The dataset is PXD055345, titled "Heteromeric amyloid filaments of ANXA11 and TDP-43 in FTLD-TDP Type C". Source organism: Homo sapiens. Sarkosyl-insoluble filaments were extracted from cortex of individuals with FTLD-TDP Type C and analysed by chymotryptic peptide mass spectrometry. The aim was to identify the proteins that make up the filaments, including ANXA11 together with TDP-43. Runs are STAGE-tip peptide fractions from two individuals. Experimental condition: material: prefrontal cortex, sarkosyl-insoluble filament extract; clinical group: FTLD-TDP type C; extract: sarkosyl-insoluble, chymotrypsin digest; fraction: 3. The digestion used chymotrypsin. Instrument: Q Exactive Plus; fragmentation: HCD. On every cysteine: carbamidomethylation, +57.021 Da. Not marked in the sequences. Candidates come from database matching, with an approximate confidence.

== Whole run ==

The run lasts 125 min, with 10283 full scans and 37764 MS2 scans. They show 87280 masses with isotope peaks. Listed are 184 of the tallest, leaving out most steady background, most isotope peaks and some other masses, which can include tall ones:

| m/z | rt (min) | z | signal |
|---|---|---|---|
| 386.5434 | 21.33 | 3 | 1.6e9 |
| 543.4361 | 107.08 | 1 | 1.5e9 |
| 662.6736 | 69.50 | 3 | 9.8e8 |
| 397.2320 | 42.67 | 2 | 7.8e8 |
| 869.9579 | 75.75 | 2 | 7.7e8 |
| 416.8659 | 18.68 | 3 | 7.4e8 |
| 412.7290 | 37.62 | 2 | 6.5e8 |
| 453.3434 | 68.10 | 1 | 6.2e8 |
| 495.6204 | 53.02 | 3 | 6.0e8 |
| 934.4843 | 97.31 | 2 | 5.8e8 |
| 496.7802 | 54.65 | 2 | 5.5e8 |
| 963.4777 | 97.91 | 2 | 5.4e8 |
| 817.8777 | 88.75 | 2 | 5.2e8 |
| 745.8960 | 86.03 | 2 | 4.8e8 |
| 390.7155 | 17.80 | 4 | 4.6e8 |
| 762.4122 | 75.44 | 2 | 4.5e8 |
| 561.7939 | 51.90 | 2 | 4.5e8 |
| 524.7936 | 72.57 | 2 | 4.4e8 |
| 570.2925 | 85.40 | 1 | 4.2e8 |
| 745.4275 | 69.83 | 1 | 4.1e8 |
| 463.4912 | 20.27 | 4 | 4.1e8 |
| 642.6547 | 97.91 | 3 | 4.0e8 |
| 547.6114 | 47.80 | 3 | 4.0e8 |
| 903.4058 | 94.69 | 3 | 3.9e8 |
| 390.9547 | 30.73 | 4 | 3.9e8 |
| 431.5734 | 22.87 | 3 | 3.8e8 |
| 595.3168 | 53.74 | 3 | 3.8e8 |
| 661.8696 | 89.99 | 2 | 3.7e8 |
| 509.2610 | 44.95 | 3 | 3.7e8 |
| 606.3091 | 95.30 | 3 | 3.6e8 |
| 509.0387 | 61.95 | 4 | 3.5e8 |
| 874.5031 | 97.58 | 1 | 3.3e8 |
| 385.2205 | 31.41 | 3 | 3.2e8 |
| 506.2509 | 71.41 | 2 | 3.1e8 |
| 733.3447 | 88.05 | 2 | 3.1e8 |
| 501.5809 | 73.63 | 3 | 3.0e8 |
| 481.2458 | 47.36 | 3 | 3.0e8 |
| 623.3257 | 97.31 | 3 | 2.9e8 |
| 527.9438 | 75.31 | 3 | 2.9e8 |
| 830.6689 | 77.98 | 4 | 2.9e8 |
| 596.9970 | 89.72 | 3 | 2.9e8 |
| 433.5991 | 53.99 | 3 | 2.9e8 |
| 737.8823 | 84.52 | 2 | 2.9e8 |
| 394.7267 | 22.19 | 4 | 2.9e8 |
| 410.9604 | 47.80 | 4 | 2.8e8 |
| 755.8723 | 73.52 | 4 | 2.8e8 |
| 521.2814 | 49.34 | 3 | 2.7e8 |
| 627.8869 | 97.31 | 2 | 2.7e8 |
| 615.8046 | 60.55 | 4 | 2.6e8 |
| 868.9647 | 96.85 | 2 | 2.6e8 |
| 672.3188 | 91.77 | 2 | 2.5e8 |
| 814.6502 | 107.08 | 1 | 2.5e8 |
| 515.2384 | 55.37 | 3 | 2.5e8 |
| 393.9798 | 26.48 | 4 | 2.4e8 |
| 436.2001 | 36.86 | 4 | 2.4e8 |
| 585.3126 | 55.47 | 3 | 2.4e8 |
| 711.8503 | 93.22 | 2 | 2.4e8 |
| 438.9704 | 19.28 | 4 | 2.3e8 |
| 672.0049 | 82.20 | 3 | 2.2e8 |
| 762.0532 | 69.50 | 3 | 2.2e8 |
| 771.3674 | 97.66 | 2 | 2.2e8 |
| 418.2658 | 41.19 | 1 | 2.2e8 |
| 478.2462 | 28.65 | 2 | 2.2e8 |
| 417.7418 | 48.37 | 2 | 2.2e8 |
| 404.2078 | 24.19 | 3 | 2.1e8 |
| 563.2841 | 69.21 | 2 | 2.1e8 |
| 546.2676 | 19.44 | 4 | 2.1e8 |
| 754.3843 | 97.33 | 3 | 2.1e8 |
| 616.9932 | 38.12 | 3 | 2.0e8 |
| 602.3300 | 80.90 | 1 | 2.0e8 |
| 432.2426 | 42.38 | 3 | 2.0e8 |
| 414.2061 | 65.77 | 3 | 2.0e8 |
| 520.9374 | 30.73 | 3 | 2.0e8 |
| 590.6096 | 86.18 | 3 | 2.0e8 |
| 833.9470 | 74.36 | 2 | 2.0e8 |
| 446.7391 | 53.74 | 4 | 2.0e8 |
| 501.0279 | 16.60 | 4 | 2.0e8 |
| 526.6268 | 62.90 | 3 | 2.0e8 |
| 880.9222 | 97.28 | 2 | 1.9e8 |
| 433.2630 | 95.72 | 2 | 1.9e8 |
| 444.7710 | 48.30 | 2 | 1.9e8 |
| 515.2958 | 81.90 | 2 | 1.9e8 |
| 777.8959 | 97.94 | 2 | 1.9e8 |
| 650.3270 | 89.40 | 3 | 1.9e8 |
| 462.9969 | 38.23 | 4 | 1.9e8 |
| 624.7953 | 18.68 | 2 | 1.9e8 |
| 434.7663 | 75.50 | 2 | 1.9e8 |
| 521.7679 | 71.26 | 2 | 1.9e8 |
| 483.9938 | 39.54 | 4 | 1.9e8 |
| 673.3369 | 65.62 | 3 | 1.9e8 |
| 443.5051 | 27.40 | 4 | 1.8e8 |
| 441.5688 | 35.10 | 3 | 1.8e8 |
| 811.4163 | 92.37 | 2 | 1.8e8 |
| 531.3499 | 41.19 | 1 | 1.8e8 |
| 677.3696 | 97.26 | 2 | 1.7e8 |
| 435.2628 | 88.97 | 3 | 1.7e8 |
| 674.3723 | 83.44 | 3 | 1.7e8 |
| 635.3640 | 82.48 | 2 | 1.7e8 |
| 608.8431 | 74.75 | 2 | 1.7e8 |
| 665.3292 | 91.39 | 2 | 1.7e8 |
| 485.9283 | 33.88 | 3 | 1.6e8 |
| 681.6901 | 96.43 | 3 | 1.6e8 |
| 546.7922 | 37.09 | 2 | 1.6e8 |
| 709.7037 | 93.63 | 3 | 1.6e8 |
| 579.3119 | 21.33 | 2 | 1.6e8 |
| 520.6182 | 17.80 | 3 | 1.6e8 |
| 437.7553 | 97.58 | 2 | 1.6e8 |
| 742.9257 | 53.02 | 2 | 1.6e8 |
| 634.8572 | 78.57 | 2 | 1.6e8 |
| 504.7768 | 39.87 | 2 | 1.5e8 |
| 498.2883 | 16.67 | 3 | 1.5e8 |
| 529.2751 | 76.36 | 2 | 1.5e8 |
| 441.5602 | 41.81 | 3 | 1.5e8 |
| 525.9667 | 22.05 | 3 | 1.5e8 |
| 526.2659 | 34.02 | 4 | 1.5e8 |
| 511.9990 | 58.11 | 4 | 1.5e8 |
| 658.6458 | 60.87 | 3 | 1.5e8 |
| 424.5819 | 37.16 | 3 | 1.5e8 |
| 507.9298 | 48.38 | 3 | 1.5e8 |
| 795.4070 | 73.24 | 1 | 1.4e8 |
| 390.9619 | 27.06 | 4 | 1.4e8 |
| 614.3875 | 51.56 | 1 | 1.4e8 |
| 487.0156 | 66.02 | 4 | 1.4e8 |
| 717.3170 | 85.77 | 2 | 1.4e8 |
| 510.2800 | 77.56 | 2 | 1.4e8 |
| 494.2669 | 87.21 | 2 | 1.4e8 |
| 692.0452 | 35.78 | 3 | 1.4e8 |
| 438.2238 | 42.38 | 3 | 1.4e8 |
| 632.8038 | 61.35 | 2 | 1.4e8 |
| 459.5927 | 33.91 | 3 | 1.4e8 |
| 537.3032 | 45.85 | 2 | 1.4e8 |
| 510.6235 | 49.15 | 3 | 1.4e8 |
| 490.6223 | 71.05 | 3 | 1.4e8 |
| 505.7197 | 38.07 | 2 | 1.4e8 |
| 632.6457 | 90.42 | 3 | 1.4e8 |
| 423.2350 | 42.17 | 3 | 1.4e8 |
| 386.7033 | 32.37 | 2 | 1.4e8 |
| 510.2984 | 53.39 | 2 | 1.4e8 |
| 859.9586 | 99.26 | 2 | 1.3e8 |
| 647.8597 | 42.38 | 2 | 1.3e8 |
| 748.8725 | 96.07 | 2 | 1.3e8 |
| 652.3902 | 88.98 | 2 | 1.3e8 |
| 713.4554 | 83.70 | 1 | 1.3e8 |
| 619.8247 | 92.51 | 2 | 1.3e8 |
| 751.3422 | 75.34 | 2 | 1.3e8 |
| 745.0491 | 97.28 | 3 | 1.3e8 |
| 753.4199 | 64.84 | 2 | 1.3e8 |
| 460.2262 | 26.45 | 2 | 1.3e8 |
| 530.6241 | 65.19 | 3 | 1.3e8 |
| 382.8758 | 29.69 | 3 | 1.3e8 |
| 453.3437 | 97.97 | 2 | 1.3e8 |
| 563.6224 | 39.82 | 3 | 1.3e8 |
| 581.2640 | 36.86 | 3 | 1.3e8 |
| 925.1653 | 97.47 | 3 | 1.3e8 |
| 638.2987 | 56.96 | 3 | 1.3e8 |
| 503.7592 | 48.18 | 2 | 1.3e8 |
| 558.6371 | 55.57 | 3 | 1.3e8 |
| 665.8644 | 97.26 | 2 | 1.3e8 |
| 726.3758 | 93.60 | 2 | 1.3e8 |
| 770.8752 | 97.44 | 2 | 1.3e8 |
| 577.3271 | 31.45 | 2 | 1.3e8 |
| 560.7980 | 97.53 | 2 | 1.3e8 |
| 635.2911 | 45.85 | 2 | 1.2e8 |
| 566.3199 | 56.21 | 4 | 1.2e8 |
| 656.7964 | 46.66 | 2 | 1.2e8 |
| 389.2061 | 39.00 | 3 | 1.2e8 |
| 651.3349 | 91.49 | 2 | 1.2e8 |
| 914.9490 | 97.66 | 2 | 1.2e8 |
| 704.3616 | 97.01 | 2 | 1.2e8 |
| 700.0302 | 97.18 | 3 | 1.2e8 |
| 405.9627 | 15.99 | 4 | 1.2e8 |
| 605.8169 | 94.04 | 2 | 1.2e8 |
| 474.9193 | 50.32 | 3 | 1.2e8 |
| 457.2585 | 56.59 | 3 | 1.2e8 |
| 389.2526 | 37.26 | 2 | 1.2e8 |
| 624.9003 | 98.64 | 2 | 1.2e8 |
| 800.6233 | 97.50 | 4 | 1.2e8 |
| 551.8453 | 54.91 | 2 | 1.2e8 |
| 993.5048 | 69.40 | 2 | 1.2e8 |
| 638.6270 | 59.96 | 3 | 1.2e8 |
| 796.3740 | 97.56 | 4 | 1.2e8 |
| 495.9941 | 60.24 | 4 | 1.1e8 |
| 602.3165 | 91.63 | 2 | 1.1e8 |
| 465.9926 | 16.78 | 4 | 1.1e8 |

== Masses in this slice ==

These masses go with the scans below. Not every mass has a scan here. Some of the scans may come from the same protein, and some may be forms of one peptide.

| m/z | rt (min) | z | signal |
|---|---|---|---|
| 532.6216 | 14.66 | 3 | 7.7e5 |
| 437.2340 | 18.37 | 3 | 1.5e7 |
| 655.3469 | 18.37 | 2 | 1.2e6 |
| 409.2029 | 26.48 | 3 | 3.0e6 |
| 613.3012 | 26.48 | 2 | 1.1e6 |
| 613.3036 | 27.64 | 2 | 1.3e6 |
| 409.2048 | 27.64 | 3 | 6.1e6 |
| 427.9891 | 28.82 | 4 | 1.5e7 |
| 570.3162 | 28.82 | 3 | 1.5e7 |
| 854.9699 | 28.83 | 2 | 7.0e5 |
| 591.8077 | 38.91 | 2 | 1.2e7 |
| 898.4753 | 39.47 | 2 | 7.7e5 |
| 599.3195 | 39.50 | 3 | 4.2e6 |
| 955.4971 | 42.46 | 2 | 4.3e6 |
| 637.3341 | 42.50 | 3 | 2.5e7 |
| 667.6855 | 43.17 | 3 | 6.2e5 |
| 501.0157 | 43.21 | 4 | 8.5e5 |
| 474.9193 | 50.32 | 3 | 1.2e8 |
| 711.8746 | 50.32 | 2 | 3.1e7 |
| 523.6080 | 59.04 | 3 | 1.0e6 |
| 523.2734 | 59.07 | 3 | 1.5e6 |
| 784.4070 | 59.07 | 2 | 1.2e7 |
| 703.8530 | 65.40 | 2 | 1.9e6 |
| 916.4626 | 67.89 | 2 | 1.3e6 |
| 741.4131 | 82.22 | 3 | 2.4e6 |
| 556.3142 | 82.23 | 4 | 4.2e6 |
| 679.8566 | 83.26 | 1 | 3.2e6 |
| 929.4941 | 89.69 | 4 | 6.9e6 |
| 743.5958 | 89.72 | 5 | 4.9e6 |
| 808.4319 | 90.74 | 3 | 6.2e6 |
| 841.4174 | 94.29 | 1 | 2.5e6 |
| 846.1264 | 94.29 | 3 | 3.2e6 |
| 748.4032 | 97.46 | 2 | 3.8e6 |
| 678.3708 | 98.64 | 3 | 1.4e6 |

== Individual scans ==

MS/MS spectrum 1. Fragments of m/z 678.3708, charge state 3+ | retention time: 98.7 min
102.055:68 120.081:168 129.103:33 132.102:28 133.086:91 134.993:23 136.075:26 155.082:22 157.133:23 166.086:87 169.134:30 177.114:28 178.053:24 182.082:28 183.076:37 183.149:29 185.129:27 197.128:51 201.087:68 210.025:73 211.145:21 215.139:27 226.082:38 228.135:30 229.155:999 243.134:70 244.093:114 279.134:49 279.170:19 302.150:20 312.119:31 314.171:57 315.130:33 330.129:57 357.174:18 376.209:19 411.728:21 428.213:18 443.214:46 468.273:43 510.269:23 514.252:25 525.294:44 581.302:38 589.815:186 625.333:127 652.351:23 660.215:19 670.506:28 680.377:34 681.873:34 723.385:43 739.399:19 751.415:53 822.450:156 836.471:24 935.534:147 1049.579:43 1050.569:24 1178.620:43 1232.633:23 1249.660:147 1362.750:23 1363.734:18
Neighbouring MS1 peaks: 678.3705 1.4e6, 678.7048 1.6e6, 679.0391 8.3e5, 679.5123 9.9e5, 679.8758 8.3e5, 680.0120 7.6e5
Peptide: VPPPFAAAAINEAIEAEIPL
Posterior probability: 0.99
Other possibilities: none in contention
Source protein: Succinate--CoA ligase [ADP/GDP-forming] subunit alpha, mitochondrial (SUCLG1, P53597)
Peak annotations: 102.055 Imm-E | 120.081 Imm-F | 132.102 y1 | 157.133 int. AI-CO | 169.134 a2 | 183.076 int. EA-H2O | 185.129 int. AI | 197.128 b2 | 201.087 int. EA | 211.145 y2-H2O | 215.139 int. IE-CO | 226.082 int. NE-H2O | 228.135 int. IN | 229.155 y2 | 243.134 int. IE | 244.093 int. NE | 312.119 int. EAE-H2O | 314.171 int. EAI | 315.130 int. NEA | 330.129 int. EAE | 428.213 int. AINE | 443.214 int. EAIE | 510.269 int. PPPFA | 680.377 b7 | 751.415 b8 | 822.450 b9 | 935.534 b10 | 1049.579 b11 | 1178.620 b12 | 1232.633 b13-NH3 | 1249.660 b13 | 1362.750 b14

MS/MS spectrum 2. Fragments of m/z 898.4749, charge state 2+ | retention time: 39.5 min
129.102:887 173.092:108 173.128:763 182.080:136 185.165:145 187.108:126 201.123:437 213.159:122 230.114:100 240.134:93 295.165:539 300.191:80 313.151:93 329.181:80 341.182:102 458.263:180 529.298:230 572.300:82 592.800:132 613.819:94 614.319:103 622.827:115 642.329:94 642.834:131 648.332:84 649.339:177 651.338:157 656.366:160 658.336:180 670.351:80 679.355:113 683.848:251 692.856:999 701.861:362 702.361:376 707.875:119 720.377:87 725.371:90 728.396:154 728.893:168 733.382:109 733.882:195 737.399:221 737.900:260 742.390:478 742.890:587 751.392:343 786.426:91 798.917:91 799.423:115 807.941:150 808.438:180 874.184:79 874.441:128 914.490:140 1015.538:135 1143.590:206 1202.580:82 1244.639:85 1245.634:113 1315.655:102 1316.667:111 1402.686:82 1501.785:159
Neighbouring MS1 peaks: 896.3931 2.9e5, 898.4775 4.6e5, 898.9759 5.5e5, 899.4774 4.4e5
Peptide: TVKEAKEQTGATASVIY
Posterior probability: 0.99
Other possibilities: none in contention
Source protein: Succinate--CoA ligase [ADP/GDP-forming] subunit alpha, mitochondrial (SUCLG1, P53597)
Peak annotations: 173.092 int. AT | 173.128 a2 | 182.080 y1 | 185.165 int. VI-CO | 187.108 int. SV | 201.123 b2 | 213.159 int. VI | 230.114 int. QT | 295.165 y2 | 300.191 int. SVI | 329.181 int. KEA | 458.263 b4 | 529.298 b5 | 572.300 b11++ | 613.819 b12-H2O++ | 614.319 b12-NH3++ | 622.827 b12++ | 649.339 b13-H2O++ | 658.336 b13++ | 692.856 b14-H2O++ | 701.861 b14++ | 702.361 b14++ M+1 | 725.371 y14-H2O++ | 742.390 b15-H2O++ | 742.890 b15-NH3++ | 751.392 b15++ | 786.426 b7 | 799.423 b16-NH3++ | 807.941 b16++ | 808.438 b16++ M+1 | 914.490 b8 | 1015.538 b9 | 1143.590 b11 | 1244.639 b12 | 1245.634 b12 M+1 | 1501.785 b15

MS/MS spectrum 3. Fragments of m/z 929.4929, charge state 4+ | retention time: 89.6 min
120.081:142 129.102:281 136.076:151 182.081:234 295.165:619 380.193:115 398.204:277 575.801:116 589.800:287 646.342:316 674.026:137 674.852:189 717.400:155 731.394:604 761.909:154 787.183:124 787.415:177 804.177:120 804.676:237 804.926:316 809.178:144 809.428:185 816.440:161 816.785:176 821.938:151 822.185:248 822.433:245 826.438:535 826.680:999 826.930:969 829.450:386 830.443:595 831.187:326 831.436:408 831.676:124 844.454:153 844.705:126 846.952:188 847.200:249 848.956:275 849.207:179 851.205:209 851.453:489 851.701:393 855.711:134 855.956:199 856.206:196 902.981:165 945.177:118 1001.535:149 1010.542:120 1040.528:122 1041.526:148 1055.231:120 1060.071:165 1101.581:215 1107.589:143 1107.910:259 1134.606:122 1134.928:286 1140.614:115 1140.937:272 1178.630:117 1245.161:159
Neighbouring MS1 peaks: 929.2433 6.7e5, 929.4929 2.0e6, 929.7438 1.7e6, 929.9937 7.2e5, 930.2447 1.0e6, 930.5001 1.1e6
Peptide: VGGTTPGKGGQTHLGLPVFNTVKEAKEQTGATASVIY selected as M+1
Posterior probability: 0.90
Other possibilities: none in contention
Source protein: Succinate--CoA ligase [ADP/GDP-forming] subunit alpha, mitochondrial (SUCLG1, P53597)
Peak annotations: 120.081 Imm-F | 129.102 a2 | 136.076 Imm-Y | 182.081 y1 | 295.165 y2 | 398.204 b5-H2O | 589.800 b13++ | 646.342 b14++ | 674.026 b21+++ | 674.852 b15++ | 731.394 b16++ | 816.440 b25+++ | 829.450 b18++ | 902.981 b19++ | 1001.535 b21-H2O++ | 1010.542 b21++ | 1041.526 b12 | 1060.071 b22++ | 1107.589 b34+++

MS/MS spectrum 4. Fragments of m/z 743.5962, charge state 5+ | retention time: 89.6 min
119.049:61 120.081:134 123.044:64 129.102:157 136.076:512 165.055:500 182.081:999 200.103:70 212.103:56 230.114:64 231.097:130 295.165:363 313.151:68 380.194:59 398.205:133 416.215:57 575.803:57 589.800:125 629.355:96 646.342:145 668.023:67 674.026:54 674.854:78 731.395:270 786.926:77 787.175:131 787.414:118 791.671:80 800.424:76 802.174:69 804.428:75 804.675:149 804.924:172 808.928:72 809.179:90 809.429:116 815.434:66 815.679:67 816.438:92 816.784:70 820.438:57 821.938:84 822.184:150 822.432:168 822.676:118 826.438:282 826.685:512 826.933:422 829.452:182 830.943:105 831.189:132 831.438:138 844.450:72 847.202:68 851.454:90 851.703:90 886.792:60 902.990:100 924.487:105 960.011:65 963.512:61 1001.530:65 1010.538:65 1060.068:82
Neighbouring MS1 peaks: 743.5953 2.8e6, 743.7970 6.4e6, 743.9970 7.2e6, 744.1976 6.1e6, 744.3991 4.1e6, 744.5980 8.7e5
Peptide: VGGTTPGKGGQTHLGLPVFNTVKEAKEQTGATASVIY
Posterior probability: 0.90
Other possibilities: none in contention
Source protein: Succinate--CoA ligase [ADP/GDP-forming] subunit alpha, mitochondrial (SUCLG1, P53597)
Peak annotations: 120.081 Imm-F | 129.102 a2 | 136.076 Imm-Y | 182.081 y1 | 212.103 int. QT-H2O | 230.114 int. QT | 295.165 y2 | 398.205 b5-H2O | 416.215 b5 | 589.800 b13++ | 646.342 b14++ | 674.026 b21+++ | 674.854 b15++ | 731.395 b16++ | 816.438 b25+++ | 829.452 b18++ | 902.990 b19++ | 960.011 b20++ | 1001.530 b21-H2O++ | 1010.538 b21++ | 1060.068 b22++

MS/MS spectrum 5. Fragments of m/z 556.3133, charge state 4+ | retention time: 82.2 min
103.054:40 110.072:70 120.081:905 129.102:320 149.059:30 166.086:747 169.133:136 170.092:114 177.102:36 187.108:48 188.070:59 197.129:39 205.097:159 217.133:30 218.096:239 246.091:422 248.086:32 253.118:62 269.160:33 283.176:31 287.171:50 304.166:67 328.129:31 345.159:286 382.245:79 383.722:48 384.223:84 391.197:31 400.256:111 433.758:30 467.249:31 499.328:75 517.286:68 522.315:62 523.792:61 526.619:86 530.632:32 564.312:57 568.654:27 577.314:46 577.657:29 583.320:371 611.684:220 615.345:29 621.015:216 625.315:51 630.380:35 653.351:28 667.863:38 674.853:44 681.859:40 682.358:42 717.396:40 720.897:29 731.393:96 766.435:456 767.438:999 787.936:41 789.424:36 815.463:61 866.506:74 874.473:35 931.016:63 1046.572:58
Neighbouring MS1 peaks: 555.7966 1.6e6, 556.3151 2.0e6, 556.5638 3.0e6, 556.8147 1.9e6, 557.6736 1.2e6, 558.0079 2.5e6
Peptide: GTKLVGGTTPGKGGQTHLGLPVF
Posterior probability: 0.90
Other possibilities: none in contention
Source protein: Succinate--CoA ligase [ADP/GDP-forming] subunit alpha, mitochondrial (SUCLG1, P53597)
Peak annotations: 110.072 Imm-H | 120.081 Imm-F | 166.086 y1 | 269.160 b3-H2O | 283.176 int. PGK | 287.171 b3 | 382.245 b4-H2O | 384.223 int. TPGK | 400.256 b4 | 499.328 b5 | 526.619 b17+++ | 564.312 b18+++ | 583.320 b19+++ | 621.015 b20+++ | 720.897 b16++ | 789.424 b17++ | 815.463 b9 | 874.473 b19++ | 931.016 b20++

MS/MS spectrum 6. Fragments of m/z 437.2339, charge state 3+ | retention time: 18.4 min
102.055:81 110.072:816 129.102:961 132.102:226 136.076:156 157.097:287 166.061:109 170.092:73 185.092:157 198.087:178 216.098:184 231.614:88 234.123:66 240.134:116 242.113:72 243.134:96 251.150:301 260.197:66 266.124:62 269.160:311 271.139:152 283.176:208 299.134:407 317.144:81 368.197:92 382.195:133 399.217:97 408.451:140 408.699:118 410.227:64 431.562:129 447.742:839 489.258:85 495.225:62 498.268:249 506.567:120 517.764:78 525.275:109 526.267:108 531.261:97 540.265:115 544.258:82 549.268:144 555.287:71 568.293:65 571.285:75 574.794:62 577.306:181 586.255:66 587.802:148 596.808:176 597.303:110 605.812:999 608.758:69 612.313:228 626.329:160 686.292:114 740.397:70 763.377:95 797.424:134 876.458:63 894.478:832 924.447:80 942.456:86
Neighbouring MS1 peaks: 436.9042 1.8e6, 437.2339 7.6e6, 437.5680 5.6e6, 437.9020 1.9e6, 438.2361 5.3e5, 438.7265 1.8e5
Peptide: VGGTTPGKGGQTHL
Posterior probability: 0.99
Other possibilities: none in contention
Source protein: Succinate--CoA ligase [ADP/GDP-forming] subunit alpha, mitochondrial (SUCLG1, P53597)
Peak annotations: 110.072 Imm-H | 129.102 a2 | 132.102 y1 | 157.097 b2 | 198.087 int. GGT-H2O | 216.098 int. GGT | 251.150 y2-H2O | 269.160 y2 | 283.176 int. PGK | 317.144 int. GGTT | 399.217 y8++ | 431.562 parent-NH3+++ | 447.742 y9++ | 489.258 y10-H2O++ | 498.268 y4 | 525.275 int. PGKGGQ | 555.287 y5 | 568.293 y12-H2O++ | 577.306 y12++ | 596.808 y13-H2O++ | 597.303 y13-NH3++ | 605.812 y13++ | 612.313 y6 | 740.397 y7 | 797.424 y8 | 894.478 y9

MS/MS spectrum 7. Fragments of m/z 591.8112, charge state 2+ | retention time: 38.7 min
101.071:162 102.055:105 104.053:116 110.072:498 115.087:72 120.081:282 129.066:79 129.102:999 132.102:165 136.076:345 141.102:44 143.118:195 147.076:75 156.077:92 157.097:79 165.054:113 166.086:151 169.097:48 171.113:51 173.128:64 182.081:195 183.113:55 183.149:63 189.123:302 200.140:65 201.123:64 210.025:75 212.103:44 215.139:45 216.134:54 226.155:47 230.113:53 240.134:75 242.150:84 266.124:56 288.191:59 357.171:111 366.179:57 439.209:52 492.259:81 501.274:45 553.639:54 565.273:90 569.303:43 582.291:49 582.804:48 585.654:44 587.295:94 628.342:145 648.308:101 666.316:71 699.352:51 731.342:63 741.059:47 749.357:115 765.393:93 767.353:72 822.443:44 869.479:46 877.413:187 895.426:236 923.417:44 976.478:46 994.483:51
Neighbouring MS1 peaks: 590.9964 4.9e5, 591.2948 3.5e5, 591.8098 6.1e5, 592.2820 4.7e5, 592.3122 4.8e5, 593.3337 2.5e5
Peptide: EAVHQTTQVGL
Posterior probability: 0.99
Other possibilities: none in contention
Source protein: Succinate--CoA ligase [ADP/GDP-forming] subunit alpha, mitochondrial (SUCLG1, P53597)
Peak annotations: 101.071 Imm-Q | 102.055 a1 | 110.072 Imm-H | 132.102 y1 | 171.113 y2-H2O | 189.123 y2 | 288.191 y3 | 439.209 b8-H2O++ | 565.273 b5 | 582.804 parent-H2O++ | 648.308 b6-H2O | 666.316 b6 | 749.357 b7-H2O | 877.413 b8-H2O | 895.426 b8 | 976.478 b9-H2O

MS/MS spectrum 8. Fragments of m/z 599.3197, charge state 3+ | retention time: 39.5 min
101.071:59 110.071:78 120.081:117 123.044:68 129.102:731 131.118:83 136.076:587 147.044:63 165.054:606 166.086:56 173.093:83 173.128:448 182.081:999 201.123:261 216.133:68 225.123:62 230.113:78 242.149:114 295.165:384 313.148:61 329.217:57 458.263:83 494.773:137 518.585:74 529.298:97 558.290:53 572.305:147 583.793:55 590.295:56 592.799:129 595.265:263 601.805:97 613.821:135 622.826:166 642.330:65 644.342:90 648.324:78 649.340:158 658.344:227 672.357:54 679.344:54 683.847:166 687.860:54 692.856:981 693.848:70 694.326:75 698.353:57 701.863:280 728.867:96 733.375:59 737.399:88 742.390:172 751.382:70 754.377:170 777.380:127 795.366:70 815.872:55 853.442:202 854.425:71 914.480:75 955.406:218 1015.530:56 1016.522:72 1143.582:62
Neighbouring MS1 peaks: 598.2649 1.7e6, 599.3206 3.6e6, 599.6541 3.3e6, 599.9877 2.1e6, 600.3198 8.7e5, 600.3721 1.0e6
The same neutral mass as scan 2, in a different charge state and at about the same time. Recurring here: scan 2's b11, b11++, b12++, b13++, b14++, b15++, y1 and y2.
Peptide: TVKEAKEQTGATASVIY
Posterior probability: 0.99
Other possibilities: none in contention
Source protein: Succinate--CoA ligase [ADP/GDP-forming] subunit alpha, mitochondrial (SUCLG1, P53597)
Peak annotations: 101.071 Imm-Q | 136.076 Imm-Y | 173.093 int. AT | 173.128 a2 | 182.081 y1 | 201.123 b2 | 230.113 int. QT | 295.165 y2 | 329.217 b3 | 458.263 b4 | 529.298 b5 | 572.305 b11++ | 613.821 b12-H2O++ | 622.826 b12++ | 649.340 b13-H2O++ | 658.344 b13++ | 692.856 b14-H2O++ | 701.863 b14++ | 742.390 b15-H2O++ | 751.382 b15++ | 914.480 b8 | 1015.530 b9 | 1143.582 b11

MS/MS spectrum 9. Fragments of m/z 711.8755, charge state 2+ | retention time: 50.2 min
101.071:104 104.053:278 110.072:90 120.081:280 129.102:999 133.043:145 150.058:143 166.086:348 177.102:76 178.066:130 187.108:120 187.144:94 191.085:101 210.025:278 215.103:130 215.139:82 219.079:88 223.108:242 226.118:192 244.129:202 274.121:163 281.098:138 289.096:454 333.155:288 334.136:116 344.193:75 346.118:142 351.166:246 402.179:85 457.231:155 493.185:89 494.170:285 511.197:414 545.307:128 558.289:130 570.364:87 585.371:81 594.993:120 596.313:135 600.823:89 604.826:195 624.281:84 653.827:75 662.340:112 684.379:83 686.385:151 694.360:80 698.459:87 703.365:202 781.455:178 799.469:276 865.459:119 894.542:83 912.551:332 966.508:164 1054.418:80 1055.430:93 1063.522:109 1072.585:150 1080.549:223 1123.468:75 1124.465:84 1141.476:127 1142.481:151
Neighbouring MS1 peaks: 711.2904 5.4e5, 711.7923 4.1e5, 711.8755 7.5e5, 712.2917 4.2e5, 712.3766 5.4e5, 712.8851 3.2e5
Peptide: VDKNTKIICQGF
Posterior probability: 0.99
Other possibilities: none in contention
Source protein: Succinate--CoA ligase [ADP/GDP-forming] subunit alpha, mitochondrial (SUCLG1, P53597)
Peak annotations: 101.071 Imm-Q | 120.081 Imm-F | 133.043 Imm-C(cam) | 166.086 y1 | 187.108 a2 | 215.103 b2 | 223.108 y2 | 244.129 int. DK | 274.121 int. IC | 289.096 int. CQ | 333.155 y3-H2O | 334.136 y3-NH3 | 344.193 int. KNT | 346.118 int. CQG | 351.166 y3 | 402.179 int. ICQ | 493.185 y4-H2O | 494.170 y4-NH3 | 511.197 y4 | 558.289 b5 | 596.313 y10-NH3++ | 600.823 b10++ | 604.826 y10++ | 624.281 y5 | 653.827 y11-NH3++ | 662.340 y11++ | 686.385 b6 | 703.365 parent-NH3++ | 781.455 b7-H2O | 799.469 b7 | 865.459 y7 | 894.542 b8-H2O | 912.551 b8 | 966.508 y8 | 1063.522 y9-NH3 | 1072.585 b9 | 1080.549 y9

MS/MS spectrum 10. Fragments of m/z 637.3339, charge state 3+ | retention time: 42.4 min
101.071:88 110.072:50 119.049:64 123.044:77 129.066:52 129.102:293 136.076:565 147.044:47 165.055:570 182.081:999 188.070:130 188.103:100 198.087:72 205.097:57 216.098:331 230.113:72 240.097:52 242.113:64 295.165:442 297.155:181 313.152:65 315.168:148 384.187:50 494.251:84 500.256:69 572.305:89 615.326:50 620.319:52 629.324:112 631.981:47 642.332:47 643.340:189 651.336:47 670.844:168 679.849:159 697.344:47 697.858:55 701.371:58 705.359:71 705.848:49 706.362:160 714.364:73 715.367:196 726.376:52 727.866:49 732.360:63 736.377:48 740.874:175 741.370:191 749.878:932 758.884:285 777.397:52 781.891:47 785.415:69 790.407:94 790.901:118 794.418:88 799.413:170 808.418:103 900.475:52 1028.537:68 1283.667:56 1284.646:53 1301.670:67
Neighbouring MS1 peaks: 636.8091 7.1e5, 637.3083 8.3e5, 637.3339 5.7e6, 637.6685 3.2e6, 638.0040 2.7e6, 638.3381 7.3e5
Compared with scan 8, this peptide measures about 114.04 Da heavier. Recurring here: scan 8's y1 and y2. Moved by the same mass, divided by the ion's charge: that scan's b2 to 315.168 (b3 here), b4 to 572.305 (b5 here), b5 to 643.340 (b6 here), b8 to 1028.537 (b9 here), b11++ to 629.324 (b12++ here).
Peptide: NTVKEAKEQTGATASVIY
Posterior probability: 0.99
Other possibilities: none in contention
Source protein: Succinate--CoA ligase [ADP/GDP-forming] subunit alpha, mitochondrial (SUCLG1, P53597)
Peak annotations: 101.071 Imm-Q | 129.066 int. GA | 136.076 Imm-Y | 182.081 y1 | 188.103 a2 | 198.087 b2-H2O | 216.098 b2 | 230.113 int. QT | 295.165 y2 | 297.155 b3-H2O | 315.168 b3 | 572.305 b5 | 620.319 b12-H2O++ | 629.324 b12++ | 643.340 b6 | 670.844 b13-H2O++ | 679.849 b13++ | 706.362 b14-H2O++ | 715.367 b14++ | 749.878 b15-H2O++ | 758.884 b15++ | 799.413 b16-H2O++ | 808.418 b16++ | 900.475 b8 | 1028.537 b9

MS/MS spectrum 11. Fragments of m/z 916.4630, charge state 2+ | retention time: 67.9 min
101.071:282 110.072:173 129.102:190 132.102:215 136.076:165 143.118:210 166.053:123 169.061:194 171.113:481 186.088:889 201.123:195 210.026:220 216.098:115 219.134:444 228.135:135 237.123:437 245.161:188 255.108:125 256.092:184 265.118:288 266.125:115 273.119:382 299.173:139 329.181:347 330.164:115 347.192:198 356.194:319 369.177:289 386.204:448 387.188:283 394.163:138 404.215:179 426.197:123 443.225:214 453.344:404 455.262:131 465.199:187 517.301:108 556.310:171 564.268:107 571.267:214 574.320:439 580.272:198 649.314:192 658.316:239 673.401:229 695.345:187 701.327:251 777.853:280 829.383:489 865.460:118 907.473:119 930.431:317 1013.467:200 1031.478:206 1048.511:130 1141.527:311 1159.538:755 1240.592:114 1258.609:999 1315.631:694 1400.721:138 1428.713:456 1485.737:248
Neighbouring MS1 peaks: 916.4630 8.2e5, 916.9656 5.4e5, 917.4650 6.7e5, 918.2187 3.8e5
Peptide: TYEAVHQTTQVGLGQSL
Posterior probability: 0.99
Other possibilities: none in contention
Source protein: Succinate--CoA ligase [ADP/GDP-forming] subunit alpha, mitochondrial (SUCLG1, P53597)
Peak annotations: 101.071 Imm-Q | 110.072 Imm-H | 132.102 y1 | 136.076 Imm-Y | 143.118 int. AV-CO | 171.113 int. AV | 186.088 int. GQ | 201.123 y2-H2O | 216.098 int. QS | 219.134 y2 | 228.135 int. QV | 237.123 a2 | 255.108 int. GQS-H2O | 265.118 b2 | 266.125 int. HQ | 273.119 int. GQS | 299.173 int. LGQ | 329.181 y3-H2O | 330.164 y3-NH3 | 347.192 y3 | 356.194 int. GLGQ | 386.204 y4-H2O | 387.188 y4-NH3 | 394.163 b3 | 404.215 y4 | 465.199 b4 | 517.301 y5 | 556.310 y6-H2O | 564.268 b5 | 571.267 b10-H2O++ | 574.320 y6 | 580.272 b10++ | 649.314 b12-H2O++ | 658.316 b12++ | 701.327 b6 | 829.383 b7 | 930.431 b8 | 1013.467 b9-H2O | 1031.478 b9 | 1141.527 b10-H2O | 1159.538 b10 | 1240.592 b11-H2O | 1258.609 b11 | 1315.631 b12 | 1400.721 a13 | 1428.713 b13 | 1485.737 b14

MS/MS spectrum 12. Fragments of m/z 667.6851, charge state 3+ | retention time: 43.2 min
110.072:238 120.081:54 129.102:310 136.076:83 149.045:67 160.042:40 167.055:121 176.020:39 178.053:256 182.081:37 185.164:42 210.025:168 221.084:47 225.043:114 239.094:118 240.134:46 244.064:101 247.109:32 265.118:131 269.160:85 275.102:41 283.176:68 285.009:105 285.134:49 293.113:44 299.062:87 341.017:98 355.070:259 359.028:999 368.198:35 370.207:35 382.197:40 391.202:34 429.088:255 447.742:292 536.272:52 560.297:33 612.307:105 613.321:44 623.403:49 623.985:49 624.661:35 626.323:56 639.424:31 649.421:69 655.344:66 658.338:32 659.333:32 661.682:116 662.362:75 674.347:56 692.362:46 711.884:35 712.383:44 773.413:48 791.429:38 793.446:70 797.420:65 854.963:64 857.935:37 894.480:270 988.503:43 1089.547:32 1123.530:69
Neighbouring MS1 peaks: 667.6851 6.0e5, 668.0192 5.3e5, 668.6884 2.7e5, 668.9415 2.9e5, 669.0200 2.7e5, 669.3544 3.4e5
Relative to scan 6, the neutral mass is about 691.35 Da heavier. Shared peaks include that scan's y2, y6, y8, y9 and y9++.
Peptide: EYGTKLVGGTTPGKGGQTHL
Posterior probability: 0.90
Other possibilities: none in contention
Source protein: Succinate--CoA ligase [ADP/GDP-forming] subunit alpha, mitochondrial (SUCLG1, P53597)
Peak annotations: 110.072 Imm-H | 136.076 Imm-Y | 265.118 a2 | 269.160 y2 | 275.102 b2-H2O | 283.176 int. PGK | 293.113 b2 | 370.207 y3 | 447.742 y9++ | 612.307 y6 | 655.344 y14++ | 661.682 parent-H2O+++ | 674.347 b6-H2O | 692.362 b6 | 711.884 y15++ | 712.383 y15++ M+1 | 773.413 b7-H2O | 791.429 b7 | 797.420 y8 | 854.963 y18++ | 857.935 b18-H2O++ | 894.480 y9 | 988.503 b10-H2O | 1089.547 b11-H2O

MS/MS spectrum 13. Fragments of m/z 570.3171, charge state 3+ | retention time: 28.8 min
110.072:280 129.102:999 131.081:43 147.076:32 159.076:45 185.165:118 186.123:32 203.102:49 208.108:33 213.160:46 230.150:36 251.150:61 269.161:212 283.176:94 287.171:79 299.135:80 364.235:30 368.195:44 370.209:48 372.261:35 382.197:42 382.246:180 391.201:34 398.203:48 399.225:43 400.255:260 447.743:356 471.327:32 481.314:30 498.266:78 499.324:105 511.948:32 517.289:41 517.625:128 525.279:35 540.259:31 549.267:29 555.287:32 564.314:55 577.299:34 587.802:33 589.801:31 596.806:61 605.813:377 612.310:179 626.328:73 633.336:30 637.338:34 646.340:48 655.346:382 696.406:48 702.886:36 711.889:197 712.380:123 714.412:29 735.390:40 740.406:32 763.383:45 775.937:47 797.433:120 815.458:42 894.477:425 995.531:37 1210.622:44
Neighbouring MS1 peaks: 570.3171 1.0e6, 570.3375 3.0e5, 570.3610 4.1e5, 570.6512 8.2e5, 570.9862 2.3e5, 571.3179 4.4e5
Compared with scan 12, the neutral mass is about 292.10 Da lighter. Recurring here: scan 12's y2, y3, y6, y8, y9, y9++, y14++ and y15++. Shifted by that mass: that scan's b6 to 400.255 (b4 here), b7 to 499.324 (b5 here).
Peptide: GTKLVGGTTPGKGGQTHL
Posterior probability: 0.99
Other possibilities: none in contention
Source protein: Succinate--CoA ligase [ADP/GDP-forming] subunit alpha, mitochondrial (SUCLG1, P53597)
Peak annotations: 110.072 Imm-H | 131.081 a2 | 159.076 b2 | 185.165 int. LV-CO | 186.123 int. GK | 203.102 int. TT | 213.160 int. LV | 230.150 int. TK | 251.150 y2-H2O | 269.161 y2 | 283.176 int. PGK | 287.171 b3 | 370.209 y3 | 372.261 a4 | 382.246 b4-H2O | 400.255 b4 | 447.743 y9++ | 471.327 a5 | 481.314 b5-H2O | 498.266 y4 | 499.324 b5 | 517.625 y16+++ | 525.279 int. PGKGGQ | 555.287 y5 | 564.314 parent-H2O+++ | 577.299 y12++ | 596.806 y13-H2O++ | 605.813 y13++ | 612.310 y6 | 646.340 y14-H2O++ | 655.346 y14++ | 696.406 b8-H2O | 702.886 y15-H2O++ | 711.889 y15++ | 712.380 b16-NH3++ | 714.412 b8 | 740.406 y7 | 775.937 y16++ | 797.433 y8 | 815.458 b9 | 894.477 y9 | 995.531 y10 | 1210.622 y13

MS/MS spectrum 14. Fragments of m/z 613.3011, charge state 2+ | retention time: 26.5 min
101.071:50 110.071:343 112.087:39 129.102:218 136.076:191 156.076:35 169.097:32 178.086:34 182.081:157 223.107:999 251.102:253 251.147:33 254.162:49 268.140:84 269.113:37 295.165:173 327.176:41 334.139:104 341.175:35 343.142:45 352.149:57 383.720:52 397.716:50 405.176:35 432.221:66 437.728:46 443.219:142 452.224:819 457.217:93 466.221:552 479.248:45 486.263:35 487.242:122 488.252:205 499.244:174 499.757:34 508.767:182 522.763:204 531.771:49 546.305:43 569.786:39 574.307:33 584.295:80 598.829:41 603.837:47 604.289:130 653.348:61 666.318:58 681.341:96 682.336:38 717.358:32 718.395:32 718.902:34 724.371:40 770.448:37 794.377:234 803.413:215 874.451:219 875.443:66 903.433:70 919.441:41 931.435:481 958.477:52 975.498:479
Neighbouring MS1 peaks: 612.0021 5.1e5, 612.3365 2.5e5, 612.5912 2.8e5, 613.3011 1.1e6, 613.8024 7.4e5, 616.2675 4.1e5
Peptide: SYTASRQHLY
Posterior probability: 0.99
Other possibilities: none in contention
Source protein: Succinate--CoA ligase [ADP/GDP-forming] subunit alpha, mitochondrial (SUCLG1, P53597)
Peak annotations: 101.071 Imm-Q | 110.071 Imm-H | 112.087 Imm-R-NH3 | 136.076 Imm-Y | 182.081 y1 | 223.107 a2 | 251.102 b2 | 295.165 y2 | 334.139 b3-H2O | 352.149 b3 | 405.176 b4-H2O | 432.221 y3 | 437.728 y7++ | 457.217 b8-H2O++ | 466.221 b8++ | 479.248 y8-H2O++ | 488.252 y8++ | 522.763 b9++ | 569.786 y9++ | 604.289 parent-H2O++ | 666.318 b6 | 794.377 b7 | 803.413 y6 | 874.451 y7 | 931.435 b8 | 958.477 y8-NH3 | 975.498 y8

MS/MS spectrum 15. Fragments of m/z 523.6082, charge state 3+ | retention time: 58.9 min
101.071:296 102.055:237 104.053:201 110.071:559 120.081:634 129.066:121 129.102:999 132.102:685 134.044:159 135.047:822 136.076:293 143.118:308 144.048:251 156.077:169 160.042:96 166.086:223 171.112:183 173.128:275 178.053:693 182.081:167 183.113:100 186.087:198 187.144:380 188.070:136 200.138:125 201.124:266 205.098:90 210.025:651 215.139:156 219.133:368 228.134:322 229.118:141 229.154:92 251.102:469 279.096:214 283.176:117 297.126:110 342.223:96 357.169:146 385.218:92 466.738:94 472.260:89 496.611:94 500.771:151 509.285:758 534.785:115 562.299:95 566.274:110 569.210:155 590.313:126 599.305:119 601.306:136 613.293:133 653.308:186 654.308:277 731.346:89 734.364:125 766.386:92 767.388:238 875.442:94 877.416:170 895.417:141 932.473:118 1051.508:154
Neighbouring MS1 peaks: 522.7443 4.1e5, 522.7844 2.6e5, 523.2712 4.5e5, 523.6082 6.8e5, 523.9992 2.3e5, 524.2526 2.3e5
Peptide: EAVHQTTQVGLGQSL selected as M+1
Posterior probability: 0.85
Other possibilities: none in contention
Source protein: Succinate--CoA ligase [ADP/GDP-forming] subunit alpha, mitochondrial (SUCLG1, P53597)
Peak annotations: 101.071 Imm-Q | 102.055 a1 | 110.071 Imm-H | 132.102 y1 | 201.124 y2-H2O | 219.133 y2 | 877.416 b8-H2O | 895.417 b8 | 1051.508 b10

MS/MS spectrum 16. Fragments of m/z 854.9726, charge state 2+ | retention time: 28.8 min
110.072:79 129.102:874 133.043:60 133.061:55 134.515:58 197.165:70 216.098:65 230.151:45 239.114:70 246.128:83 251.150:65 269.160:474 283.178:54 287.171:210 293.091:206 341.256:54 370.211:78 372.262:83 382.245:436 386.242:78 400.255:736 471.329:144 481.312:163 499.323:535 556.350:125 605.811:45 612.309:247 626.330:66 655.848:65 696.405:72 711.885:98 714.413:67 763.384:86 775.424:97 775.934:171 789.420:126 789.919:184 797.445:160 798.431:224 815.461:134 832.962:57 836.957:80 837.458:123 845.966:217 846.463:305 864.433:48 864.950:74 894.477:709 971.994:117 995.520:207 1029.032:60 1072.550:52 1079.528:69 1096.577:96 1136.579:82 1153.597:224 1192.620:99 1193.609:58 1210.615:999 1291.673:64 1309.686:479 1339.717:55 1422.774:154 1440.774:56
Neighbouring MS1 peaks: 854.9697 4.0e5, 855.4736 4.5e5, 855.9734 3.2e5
Same neutral mass as scan 13, at another charge and at about the same time. Shared peaks include that scan's y3, y6, y9, y10, y13, y13++, y15++ and y16++.
Peptide: GTKLVGGTTPGKGGQTHL
Posterior probability: 0.99
Other possibilities: none in contention
Source protein: Succinate--CoA ligase [ADP/GDP-forming] subunit alpha, mitochondrial (SUCLG1, P53597)
Peak annotations: 110.072 Imm-H | 216.098 int. GGT | 230.151 int. TK | 239.114 int. TH | 251.150 y2-H2O | 269.160 y2 | 283.178 int. PGK | 287.171 b3 | 341.256 int. KLV | 370.211 y3 | 372.262 a4 | 382.245 b4-H2O | 400.255 b4 | 471.329 a5 | 481.312 b5-H2O | 499.323 b5 | 556.350 b6 | 605.811 y13++ | 612.309 y6 | 696.405 b8-H2O | 711.885 y15++ | 714.413 b8 | 775.934 y16++ | 789.420 b17++ | 789.919 b17++ M+1 | 797.445 b9-H2O | 798.431 b9-NH3 | 815.461 b9 | 845.966 parent-H2O++ | 846.463 parent-NH3++ | 894.477 y9 | 995.520 y10 | 1096.577 y11 | 1136.579 y12-NH3 | 1153.597 y12 | 1210.615 y13 | 1291.673 y14-H2O | 1309.686 y14 | 1339.717 b15 | 1422.774 y15 | 1440.774 b16

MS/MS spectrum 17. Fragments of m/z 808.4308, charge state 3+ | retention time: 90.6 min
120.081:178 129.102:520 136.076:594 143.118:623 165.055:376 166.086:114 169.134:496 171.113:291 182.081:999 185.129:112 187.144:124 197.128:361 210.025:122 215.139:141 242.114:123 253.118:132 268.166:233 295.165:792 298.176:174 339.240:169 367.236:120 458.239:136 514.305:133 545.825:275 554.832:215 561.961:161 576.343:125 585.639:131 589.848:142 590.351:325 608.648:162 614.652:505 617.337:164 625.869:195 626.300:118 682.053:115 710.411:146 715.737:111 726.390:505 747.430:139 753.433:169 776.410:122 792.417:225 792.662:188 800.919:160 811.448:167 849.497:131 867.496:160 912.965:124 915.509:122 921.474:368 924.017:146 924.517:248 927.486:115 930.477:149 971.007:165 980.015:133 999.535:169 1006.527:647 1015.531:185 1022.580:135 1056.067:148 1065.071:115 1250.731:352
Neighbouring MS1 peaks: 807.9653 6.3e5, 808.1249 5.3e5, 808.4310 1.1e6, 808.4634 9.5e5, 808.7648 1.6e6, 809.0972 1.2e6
Relative to scan 10, this peptide measures about 513.29 Da heavier. Recurring here: scan 10's y1 and y2. Shifted by that mass, divided by the ion's charge: scan 10's b15++ to 1015.531 (b20++ here), b16++ to 1065.071 (b21++ here).
Peptide: GLPVFNTVKEAKEQTGATASVIY
Posterior probability: 0.90
Other possibilities: none in contention
Source protein: Succinate--CoA ligase [ADP/GDP-forming] subunit alpha, mitochondrial (SUCLG1, P53597)
Peak annotations: 120.081 Imm-F | 136.076 Imm-Y | 143.118 a2 | 171.113 b2 | 182.081 y1 | 268.166 b3 | 295.165 y2 | 339.240 a4 | 367.236 b4 | 458.239 int. PVFN | 514.305 b5 | 927.486 b18-H2O++ | 1006.527 b20-H2O++ | 1015.531 b20++ | 1056.067 b21-H2O++ | 1065.071 b21++

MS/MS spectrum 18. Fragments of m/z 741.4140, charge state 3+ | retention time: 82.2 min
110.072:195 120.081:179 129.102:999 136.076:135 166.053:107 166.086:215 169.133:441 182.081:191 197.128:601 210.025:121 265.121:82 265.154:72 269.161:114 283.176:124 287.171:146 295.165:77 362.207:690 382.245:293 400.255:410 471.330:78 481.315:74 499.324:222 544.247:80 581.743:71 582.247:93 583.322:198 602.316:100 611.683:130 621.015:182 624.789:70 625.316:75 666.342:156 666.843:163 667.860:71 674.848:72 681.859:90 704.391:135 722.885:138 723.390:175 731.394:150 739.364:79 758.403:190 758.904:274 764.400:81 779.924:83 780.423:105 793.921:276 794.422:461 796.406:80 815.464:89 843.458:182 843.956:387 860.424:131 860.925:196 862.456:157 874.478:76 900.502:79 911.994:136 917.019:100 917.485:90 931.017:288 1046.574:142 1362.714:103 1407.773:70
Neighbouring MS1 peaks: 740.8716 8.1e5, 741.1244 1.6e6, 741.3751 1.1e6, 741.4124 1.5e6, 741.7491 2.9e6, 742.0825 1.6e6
The same neutral mass as scan 5, in a different charge state and at about the same time. The peaks in common include scan 5's b3, b4, b5, b9, b19++, b20++ and y1.
Peptide: GTKLVGGTTPGKGGQTHLGLPVF
Posterior probability: 0.90
Other possibilities: none in contention
Source protein: Succinate--CoA ligase [ADP/GDP-forming] subunit alpha, mitochondrial (SUCLG1, P53597)
Peak annotations: 110.072 Imm-H | 120.081 Imm-F | 166.086 y1 | 265.154 y2 | 269.161 b3-H2O | 283.176 int. PGK | 287.171 b3 | 362.207 y3 | 382.245 b4-H2O | 400.255 b4 | 471.330 a5 | 481.315 b5-H2O | 499.324 b5 | 704.391 y14++ | 780.423 b17-H2O++ | 815.464 b9 | 862.456 y18++ | 874.478 b19++ | 911.994 y19++ | 931.017 b20++ | 1407.773 y14

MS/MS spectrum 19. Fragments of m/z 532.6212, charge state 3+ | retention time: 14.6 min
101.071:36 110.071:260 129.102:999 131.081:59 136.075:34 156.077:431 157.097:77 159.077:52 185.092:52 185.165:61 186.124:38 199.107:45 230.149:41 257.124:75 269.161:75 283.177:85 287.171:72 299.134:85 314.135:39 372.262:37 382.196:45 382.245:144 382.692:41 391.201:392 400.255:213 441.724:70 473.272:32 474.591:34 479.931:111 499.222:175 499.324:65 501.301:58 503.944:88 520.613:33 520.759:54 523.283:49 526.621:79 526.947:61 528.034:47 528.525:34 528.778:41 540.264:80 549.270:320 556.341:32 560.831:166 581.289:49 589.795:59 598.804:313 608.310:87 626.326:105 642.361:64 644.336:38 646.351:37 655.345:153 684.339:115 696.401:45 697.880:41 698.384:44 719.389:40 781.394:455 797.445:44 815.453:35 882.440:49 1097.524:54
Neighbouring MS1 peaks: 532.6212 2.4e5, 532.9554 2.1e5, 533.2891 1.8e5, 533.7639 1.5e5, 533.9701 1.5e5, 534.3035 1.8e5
Against scan 13, the neutral mass is about 113.09 Da lighter. Recurring here: that scan's b2, b3, b4, b5 and b9. Moved by the same mass: that scan's y2 to 156.077 (y1 here), y3 to 257.124 (y2 here), y6 to 499.222 (y5 here), y8 to 684.339 (y7 here), y9 to 781.394 (y8 here).
Peptide: GTKLVGGTTPGKGGQTH
Posterior probability: 0.99
Other possibilities: none in contention
Source protein: Succinate--CoA ligase [ADP/GDP-forming] subunit alpha, mitochondrial (SUCLG1, P53597)
Peak annotations: 101.071 Imm-Q | 110.071 Imm-H | 129.102 int. VG-CO | 131.081 a2 | 156.077 y1 | 157.097 int. VG | 159.077 b2 | 186.124 int. GK | 199.107 int. TP | 230.149 int. TK | 257.124 y2 | 269.161 b3-H2O | 283.177 int. PGK | 287.171 b3 | 372.262 a4 | 382.196 y8-H2O++ | 382.245 b4-H2O | 382.692 y8-NH3++ | 391.201 y8++ | 400.255 b4 | 441.724 y9++ | 479.931 y15+++ | 499.222 y5 | 499.324 b5 | 520.759 y11++ | 526.621 parent-H2O+++ | 526.947 parent-NH3+++ | 540.264 y12-H2O++ | 549.270 y12++ | 556.341 b6 | 589.795 y13-H2O++ | 598.804 y13++ | 655.345 y14++ | 684.339 y7 | 696.401 b8-H2O | 719.389 y15++ | 781.394 y8 | 797.445 b9-H2O | 815.453 b9 | 882.440 y9 | 1097.524 y12

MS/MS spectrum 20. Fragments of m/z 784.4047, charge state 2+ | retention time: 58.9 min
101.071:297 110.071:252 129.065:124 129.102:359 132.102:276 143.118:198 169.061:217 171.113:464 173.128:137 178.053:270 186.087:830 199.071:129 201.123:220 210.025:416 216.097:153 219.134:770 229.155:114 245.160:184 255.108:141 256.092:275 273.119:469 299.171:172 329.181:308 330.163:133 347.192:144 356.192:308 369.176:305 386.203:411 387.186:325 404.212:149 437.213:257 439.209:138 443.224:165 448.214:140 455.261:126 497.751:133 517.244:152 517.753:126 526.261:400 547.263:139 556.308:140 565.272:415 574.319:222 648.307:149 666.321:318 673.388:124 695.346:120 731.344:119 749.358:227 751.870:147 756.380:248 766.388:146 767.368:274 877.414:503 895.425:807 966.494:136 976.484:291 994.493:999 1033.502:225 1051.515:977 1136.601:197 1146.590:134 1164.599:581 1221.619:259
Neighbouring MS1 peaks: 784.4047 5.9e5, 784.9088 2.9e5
Against scan 11, this peptide measures about 264.12 Da lighter. Recurring here: scan 11's y1, y2, y3, y4 and y6. Shifted by that mass: that scan's b6 to 437.213 (b4 here), b7 to 565.272 (b5 here), b8 to 666.321 (b6 here), b9 to 767.368 (b7 here), b10 to 895.425 (b8 here).
Peptide: EAVHQTTQVGLGQSL
Posterior probability: 0.99
Other possibilities: none in contention
Source protein: Succinate--CoA ligase [ADP/GDP-forming] subunit alpha, mitochondrial (SUCLG1, P53597)
Peak annotations: 101.071 Imm-Q | 110.071 Imm-H | 132.102 y1 | 143.118 int. AV-CO | 171.113 int. AV | 186.087 int. GQ | 201.123 y2-H2O | 216.097 int. QS | 219.134 y2 | 255.108 int. GQS-H2O | 273.119 int. GQS | 299.171 int. LGQ | 329.181 y3-H2O | 330.163 y3-NH3 | 347.192 y3 | 356.192 int. GLGQ | 386.203 y4-H2O | 387.186 y4-NH3 | 404.212 y4 | 437.213 b4 | 439.209 b8-H2O++ | 448.214 b8++ | 497.751 b9++ | 517.753 b10-NH3++ | 526.261 b10++ | 547.263 b5-H2O | 556.308 y6-H2O | 565.272 b5 | 574.319 y6 | 648.307 b6-H2O | 666.321 b6 | 673.388 y7 | 749.358 b7-H2O | 767.368 b7 | 877.414 b8-H2O | 895.425 b8 | 966.494 a9 | 976.484 b9-H2O | 994.493 b9 | 1033.502 b10-H2O | 1051.515 b10 | 1136.601 a11 | 1146.590 b11-H2O | 1164.599 b11 | 1221.619 b12

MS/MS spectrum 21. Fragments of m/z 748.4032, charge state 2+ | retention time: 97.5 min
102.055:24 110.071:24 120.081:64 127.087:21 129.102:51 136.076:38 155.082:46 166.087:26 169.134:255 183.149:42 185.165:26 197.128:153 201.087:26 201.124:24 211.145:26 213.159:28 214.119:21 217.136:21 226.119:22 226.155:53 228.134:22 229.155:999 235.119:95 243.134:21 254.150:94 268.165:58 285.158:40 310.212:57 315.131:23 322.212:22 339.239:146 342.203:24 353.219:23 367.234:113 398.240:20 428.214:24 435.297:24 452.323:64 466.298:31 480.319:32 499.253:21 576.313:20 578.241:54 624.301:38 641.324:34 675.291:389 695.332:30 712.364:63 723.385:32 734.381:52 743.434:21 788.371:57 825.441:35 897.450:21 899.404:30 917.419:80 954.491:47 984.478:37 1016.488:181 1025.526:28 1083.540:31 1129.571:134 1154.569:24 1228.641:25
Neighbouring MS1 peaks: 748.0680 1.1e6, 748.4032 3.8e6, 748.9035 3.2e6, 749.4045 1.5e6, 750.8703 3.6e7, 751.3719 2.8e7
Compared with scan 1, this peptide measures about 537.30 Da lighter. Shared peaks include scan 1's y2. Shifted by that mass: scan 1's b8 to 214.119 (b3 here), b9 to 285.158 (b4 here), b10 to 398.240 (b5 here), b12 to 641.324 (b7 here), b13 to 712.364 (b8 here).
Peptide: AAAAINEAIEAEIPL
Posterior probability: 0.99
Other possibilities: none in contention
Source protein: Succinate--CoA ligase [ADP/GDP-forming] subunit alpha, mitochondrial (SUCLG1, P53597)
Peak annotations: 102.055 Imm-E | 211.145 y2-H2O | 214.119 b3 | 229.155 y2 | 285.158 b4 | 315.131 int. NEA | 398.240 b5 | 428.214 int. AINE | 624.301 b7-NH3 | 641.324 b7 | 695.332 b8-NH3 | 712.364 b8 | 825.441 b9 | 954.491 b10 | 1025.526 b11 | 1154.569 b12

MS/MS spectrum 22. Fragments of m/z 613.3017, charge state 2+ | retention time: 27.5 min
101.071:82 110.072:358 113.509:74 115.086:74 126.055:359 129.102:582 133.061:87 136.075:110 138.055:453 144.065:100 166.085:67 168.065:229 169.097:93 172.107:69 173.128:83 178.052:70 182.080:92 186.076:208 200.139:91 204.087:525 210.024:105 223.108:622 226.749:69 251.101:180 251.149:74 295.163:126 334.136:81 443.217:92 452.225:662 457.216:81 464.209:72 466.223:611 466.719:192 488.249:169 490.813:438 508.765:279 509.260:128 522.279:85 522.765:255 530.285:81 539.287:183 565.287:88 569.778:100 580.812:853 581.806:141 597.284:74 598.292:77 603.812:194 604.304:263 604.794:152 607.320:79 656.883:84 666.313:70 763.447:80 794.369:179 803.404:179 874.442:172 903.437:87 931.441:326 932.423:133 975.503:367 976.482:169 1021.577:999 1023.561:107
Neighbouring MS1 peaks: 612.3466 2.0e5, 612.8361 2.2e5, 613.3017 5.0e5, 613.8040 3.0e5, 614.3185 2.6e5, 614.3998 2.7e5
Same precursor as scan 14. Shared peaks include scan 14's b9++, y1, y2, y6, y7, y8, y8++ and y9++.
Peptide: SYTASRQHLY
Posterior probability: 0.99
Other possibilities: none in contention
Source protein: Succinate--CoA ligase [ADP/GDP-forming] subunit alpha, mitochondrial (SUCLG1, P53597)
Peak annotations: 101.071 Imm-Q | 110.072 Imm-H | 136.075 Imm-Y | 182.080 y1 | 223.108 a2 | 251.101 b2 | 295.163 y2 | 334.136 b3-H2O | 457.216 b8-H2O++ | 466.223 b8++ | 488.249 y8++ | 522.765 b9++ | 569.778 y9++ | 604.304 parent-H2O++ | 604.794 parent-NH3++ | 666.313 b6 | 794.369 b7 | 803.404 y6 | 874.442 y7 | 903.437 a8 | 931.441 b8 | 975.503 y8

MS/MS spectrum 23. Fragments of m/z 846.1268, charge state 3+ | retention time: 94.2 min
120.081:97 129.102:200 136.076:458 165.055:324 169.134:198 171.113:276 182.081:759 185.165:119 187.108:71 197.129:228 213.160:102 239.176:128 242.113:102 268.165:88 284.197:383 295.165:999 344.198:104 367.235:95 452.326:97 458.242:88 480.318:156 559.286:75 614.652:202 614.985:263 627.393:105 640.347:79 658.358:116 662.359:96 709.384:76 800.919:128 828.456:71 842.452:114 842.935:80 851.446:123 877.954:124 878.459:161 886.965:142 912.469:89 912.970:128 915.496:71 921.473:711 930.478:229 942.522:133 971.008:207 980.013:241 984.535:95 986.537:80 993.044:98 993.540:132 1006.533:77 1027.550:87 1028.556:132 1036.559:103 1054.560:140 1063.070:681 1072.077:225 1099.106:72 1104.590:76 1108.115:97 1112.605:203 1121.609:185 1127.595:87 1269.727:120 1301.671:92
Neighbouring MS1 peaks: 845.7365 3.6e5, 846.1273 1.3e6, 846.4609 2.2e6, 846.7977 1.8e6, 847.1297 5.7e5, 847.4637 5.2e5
Against scan 17, the neutral mass is about 113.09 Da heavier. The peaks in common include that scan's y1 and y2. Moved by the same mass, divided by the ion's charge: scan 17's b2 to 284.197 (b3 here), b4 to 480.318 (b5 here), b5 to 627.393 (b6 here), b20++ to 1072.077 (b21++ here), b21++ to 1121.609 (b22++ here).
Peptide: LGLPVFNTVKEAKEQTGATASVIY
Posterior probability: 0.90
Other possibilities: none in contention
Source protein: Succinate--CoA ligase [ADP/GDP-forming] subunit alpha, mitochondrial (SUCLG1, P53597)
Peak annotations: 120.081 Imm-F | 136.076 Imm-Y | 169.134 int. PV-CO | 171.113 b2 | 182.081 y1 | 185.165 int. VI-CO | 187.108 int. SV | 197.129 int. PV | 213.160 int. VI | 268.165 int. GLP | 284.197 b3 | 295.165 y2 | 344.198 int. PVF | 367.235 int. GLPV | 452.326 a5 | 458.242 int. PVFN | 480.318 b5 | 559.286 int. PVFNT | 627.393 b6 | 658.358 int. PVFNTV | 942.522 b18++ | 984.535 b19-NH3++ | 993.044 b19++ | 993.540 b19++ M+1 | 1028.556 b20++ | 1063.070 b21-H2O++ | 1072.077 b21++ | 1112.605 b22-H2O++ | 1121.609 b22++ | 1269.727 b12

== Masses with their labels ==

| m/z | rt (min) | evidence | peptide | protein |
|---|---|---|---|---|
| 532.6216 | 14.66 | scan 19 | GTKLVGGTTPGKGGQTH | SUCLG1 |
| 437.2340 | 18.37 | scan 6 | VGGTTPGKGGQTHL | SUCLG1 |
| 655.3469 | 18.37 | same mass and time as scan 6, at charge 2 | VGGTTPGKGGQTHL | SUCLG1 |
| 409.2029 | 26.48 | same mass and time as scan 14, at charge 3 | SYTASRQHLY | SUCLG1 |
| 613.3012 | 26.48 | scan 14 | SYTASRQHLY | SUCLG1 |
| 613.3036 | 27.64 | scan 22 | SYTASRQHLY | SUCLG1 |
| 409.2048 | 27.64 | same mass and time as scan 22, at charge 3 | SYTASRQHLY | SUCLG1 |
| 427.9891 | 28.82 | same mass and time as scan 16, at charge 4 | GTKLVGGTTPGKGGQTHL | SUCLG1 |
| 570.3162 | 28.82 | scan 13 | GTKLVGGTTPGKGGQTHL | SUCLG1 |
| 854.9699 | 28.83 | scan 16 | GTKLVGGTTPGKGGQTHL | SUCLG1 |
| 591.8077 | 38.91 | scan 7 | EAVHQTTQVGL | SUCLG1 |
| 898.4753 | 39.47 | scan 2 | TVKEAKEQTGATASVIY | SUCLG1 |
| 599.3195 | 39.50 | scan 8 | TVKEAKEQTGATASVIY | SUCLG1 |
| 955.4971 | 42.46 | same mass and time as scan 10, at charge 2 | NTVKEAKEQTGATASVIY | SUCLG1 |
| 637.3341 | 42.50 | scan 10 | NTVKEAKEQTGATASVIY | SUCLG1 |
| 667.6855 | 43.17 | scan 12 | EYGTKLVGGTTPGKGGQTHL | SUCLG1 |
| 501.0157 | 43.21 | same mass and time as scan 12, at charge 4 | EYGTKLVGGTTPGKGGQTHL | SUCLG1 |
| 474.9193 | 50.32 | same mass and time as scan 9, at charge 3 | VDKNTKIICQGF | SUCLG1 |
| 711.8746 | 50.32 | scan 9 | VDKNTKIICQGF | SUCLG1 |
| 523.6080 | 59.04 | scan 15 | EAVHQTTQVGLGQSL selected as M+1 | SUCLG1 |
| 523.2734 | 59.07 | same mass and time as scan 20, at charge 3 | EAVHQTTQVGLGQSL | SUCLG1 |
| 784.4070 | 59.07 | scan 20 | EAVHQTTQVGLGQSL | SUCLG1 |
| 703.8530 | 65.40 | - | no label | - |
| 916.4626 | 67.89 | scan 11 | TYEAVHQTTQVGLGQSL | SUCLG1 |
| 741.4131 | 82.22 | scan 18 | GTKLVGGTTPGKGGQTHLGLPVF | SUCLG1 |
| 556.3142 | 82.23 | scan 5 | GTKLVGGTTPGKGGQTHLGLPVF | SUCLG1 |
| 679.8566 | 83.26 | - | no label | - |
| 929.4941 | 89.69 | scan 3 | VGGTTPGKGGQTHLGLPVFNTVKEAKEQTGATASVIY selected as M+1 | SUCLG1 |
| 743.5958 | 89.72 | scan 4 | VGGTTPGKGGQTHLGLPVFNTVKEAKEQTGATASVIY | SUCLG1 |
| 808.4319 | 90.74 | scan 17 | GLPVFNTVKEAKEQTGATASVIY | SUCLG1 |
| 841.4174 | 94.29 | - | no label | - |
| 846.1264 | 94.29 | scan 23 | LGLPVFNTVKEAKEQTGATASVIY | SUCLG1 |
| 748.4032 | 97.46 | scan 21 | AAAAINEAIEAEIPL | SUCLG1 |
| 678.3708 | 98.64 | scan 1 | VPPPFAAAAINEAIEAEIPL | SUCLG1 |

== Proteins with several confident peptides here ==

- Scans 1, 2, 3, 4, 5, 6, 7, 8, 9, 10, 11, 12, 13, 14, 15, 16, 17, 18, 19, 20, 21, 22 and 23: 17 peptides of Succinate--CoA ligase [ADP/GDP-forming] subunit alpha, mitochondrial (SUCLG1, P53597). These scans cover residues 42-63, 77-139 and 206-222 of its 346 residues.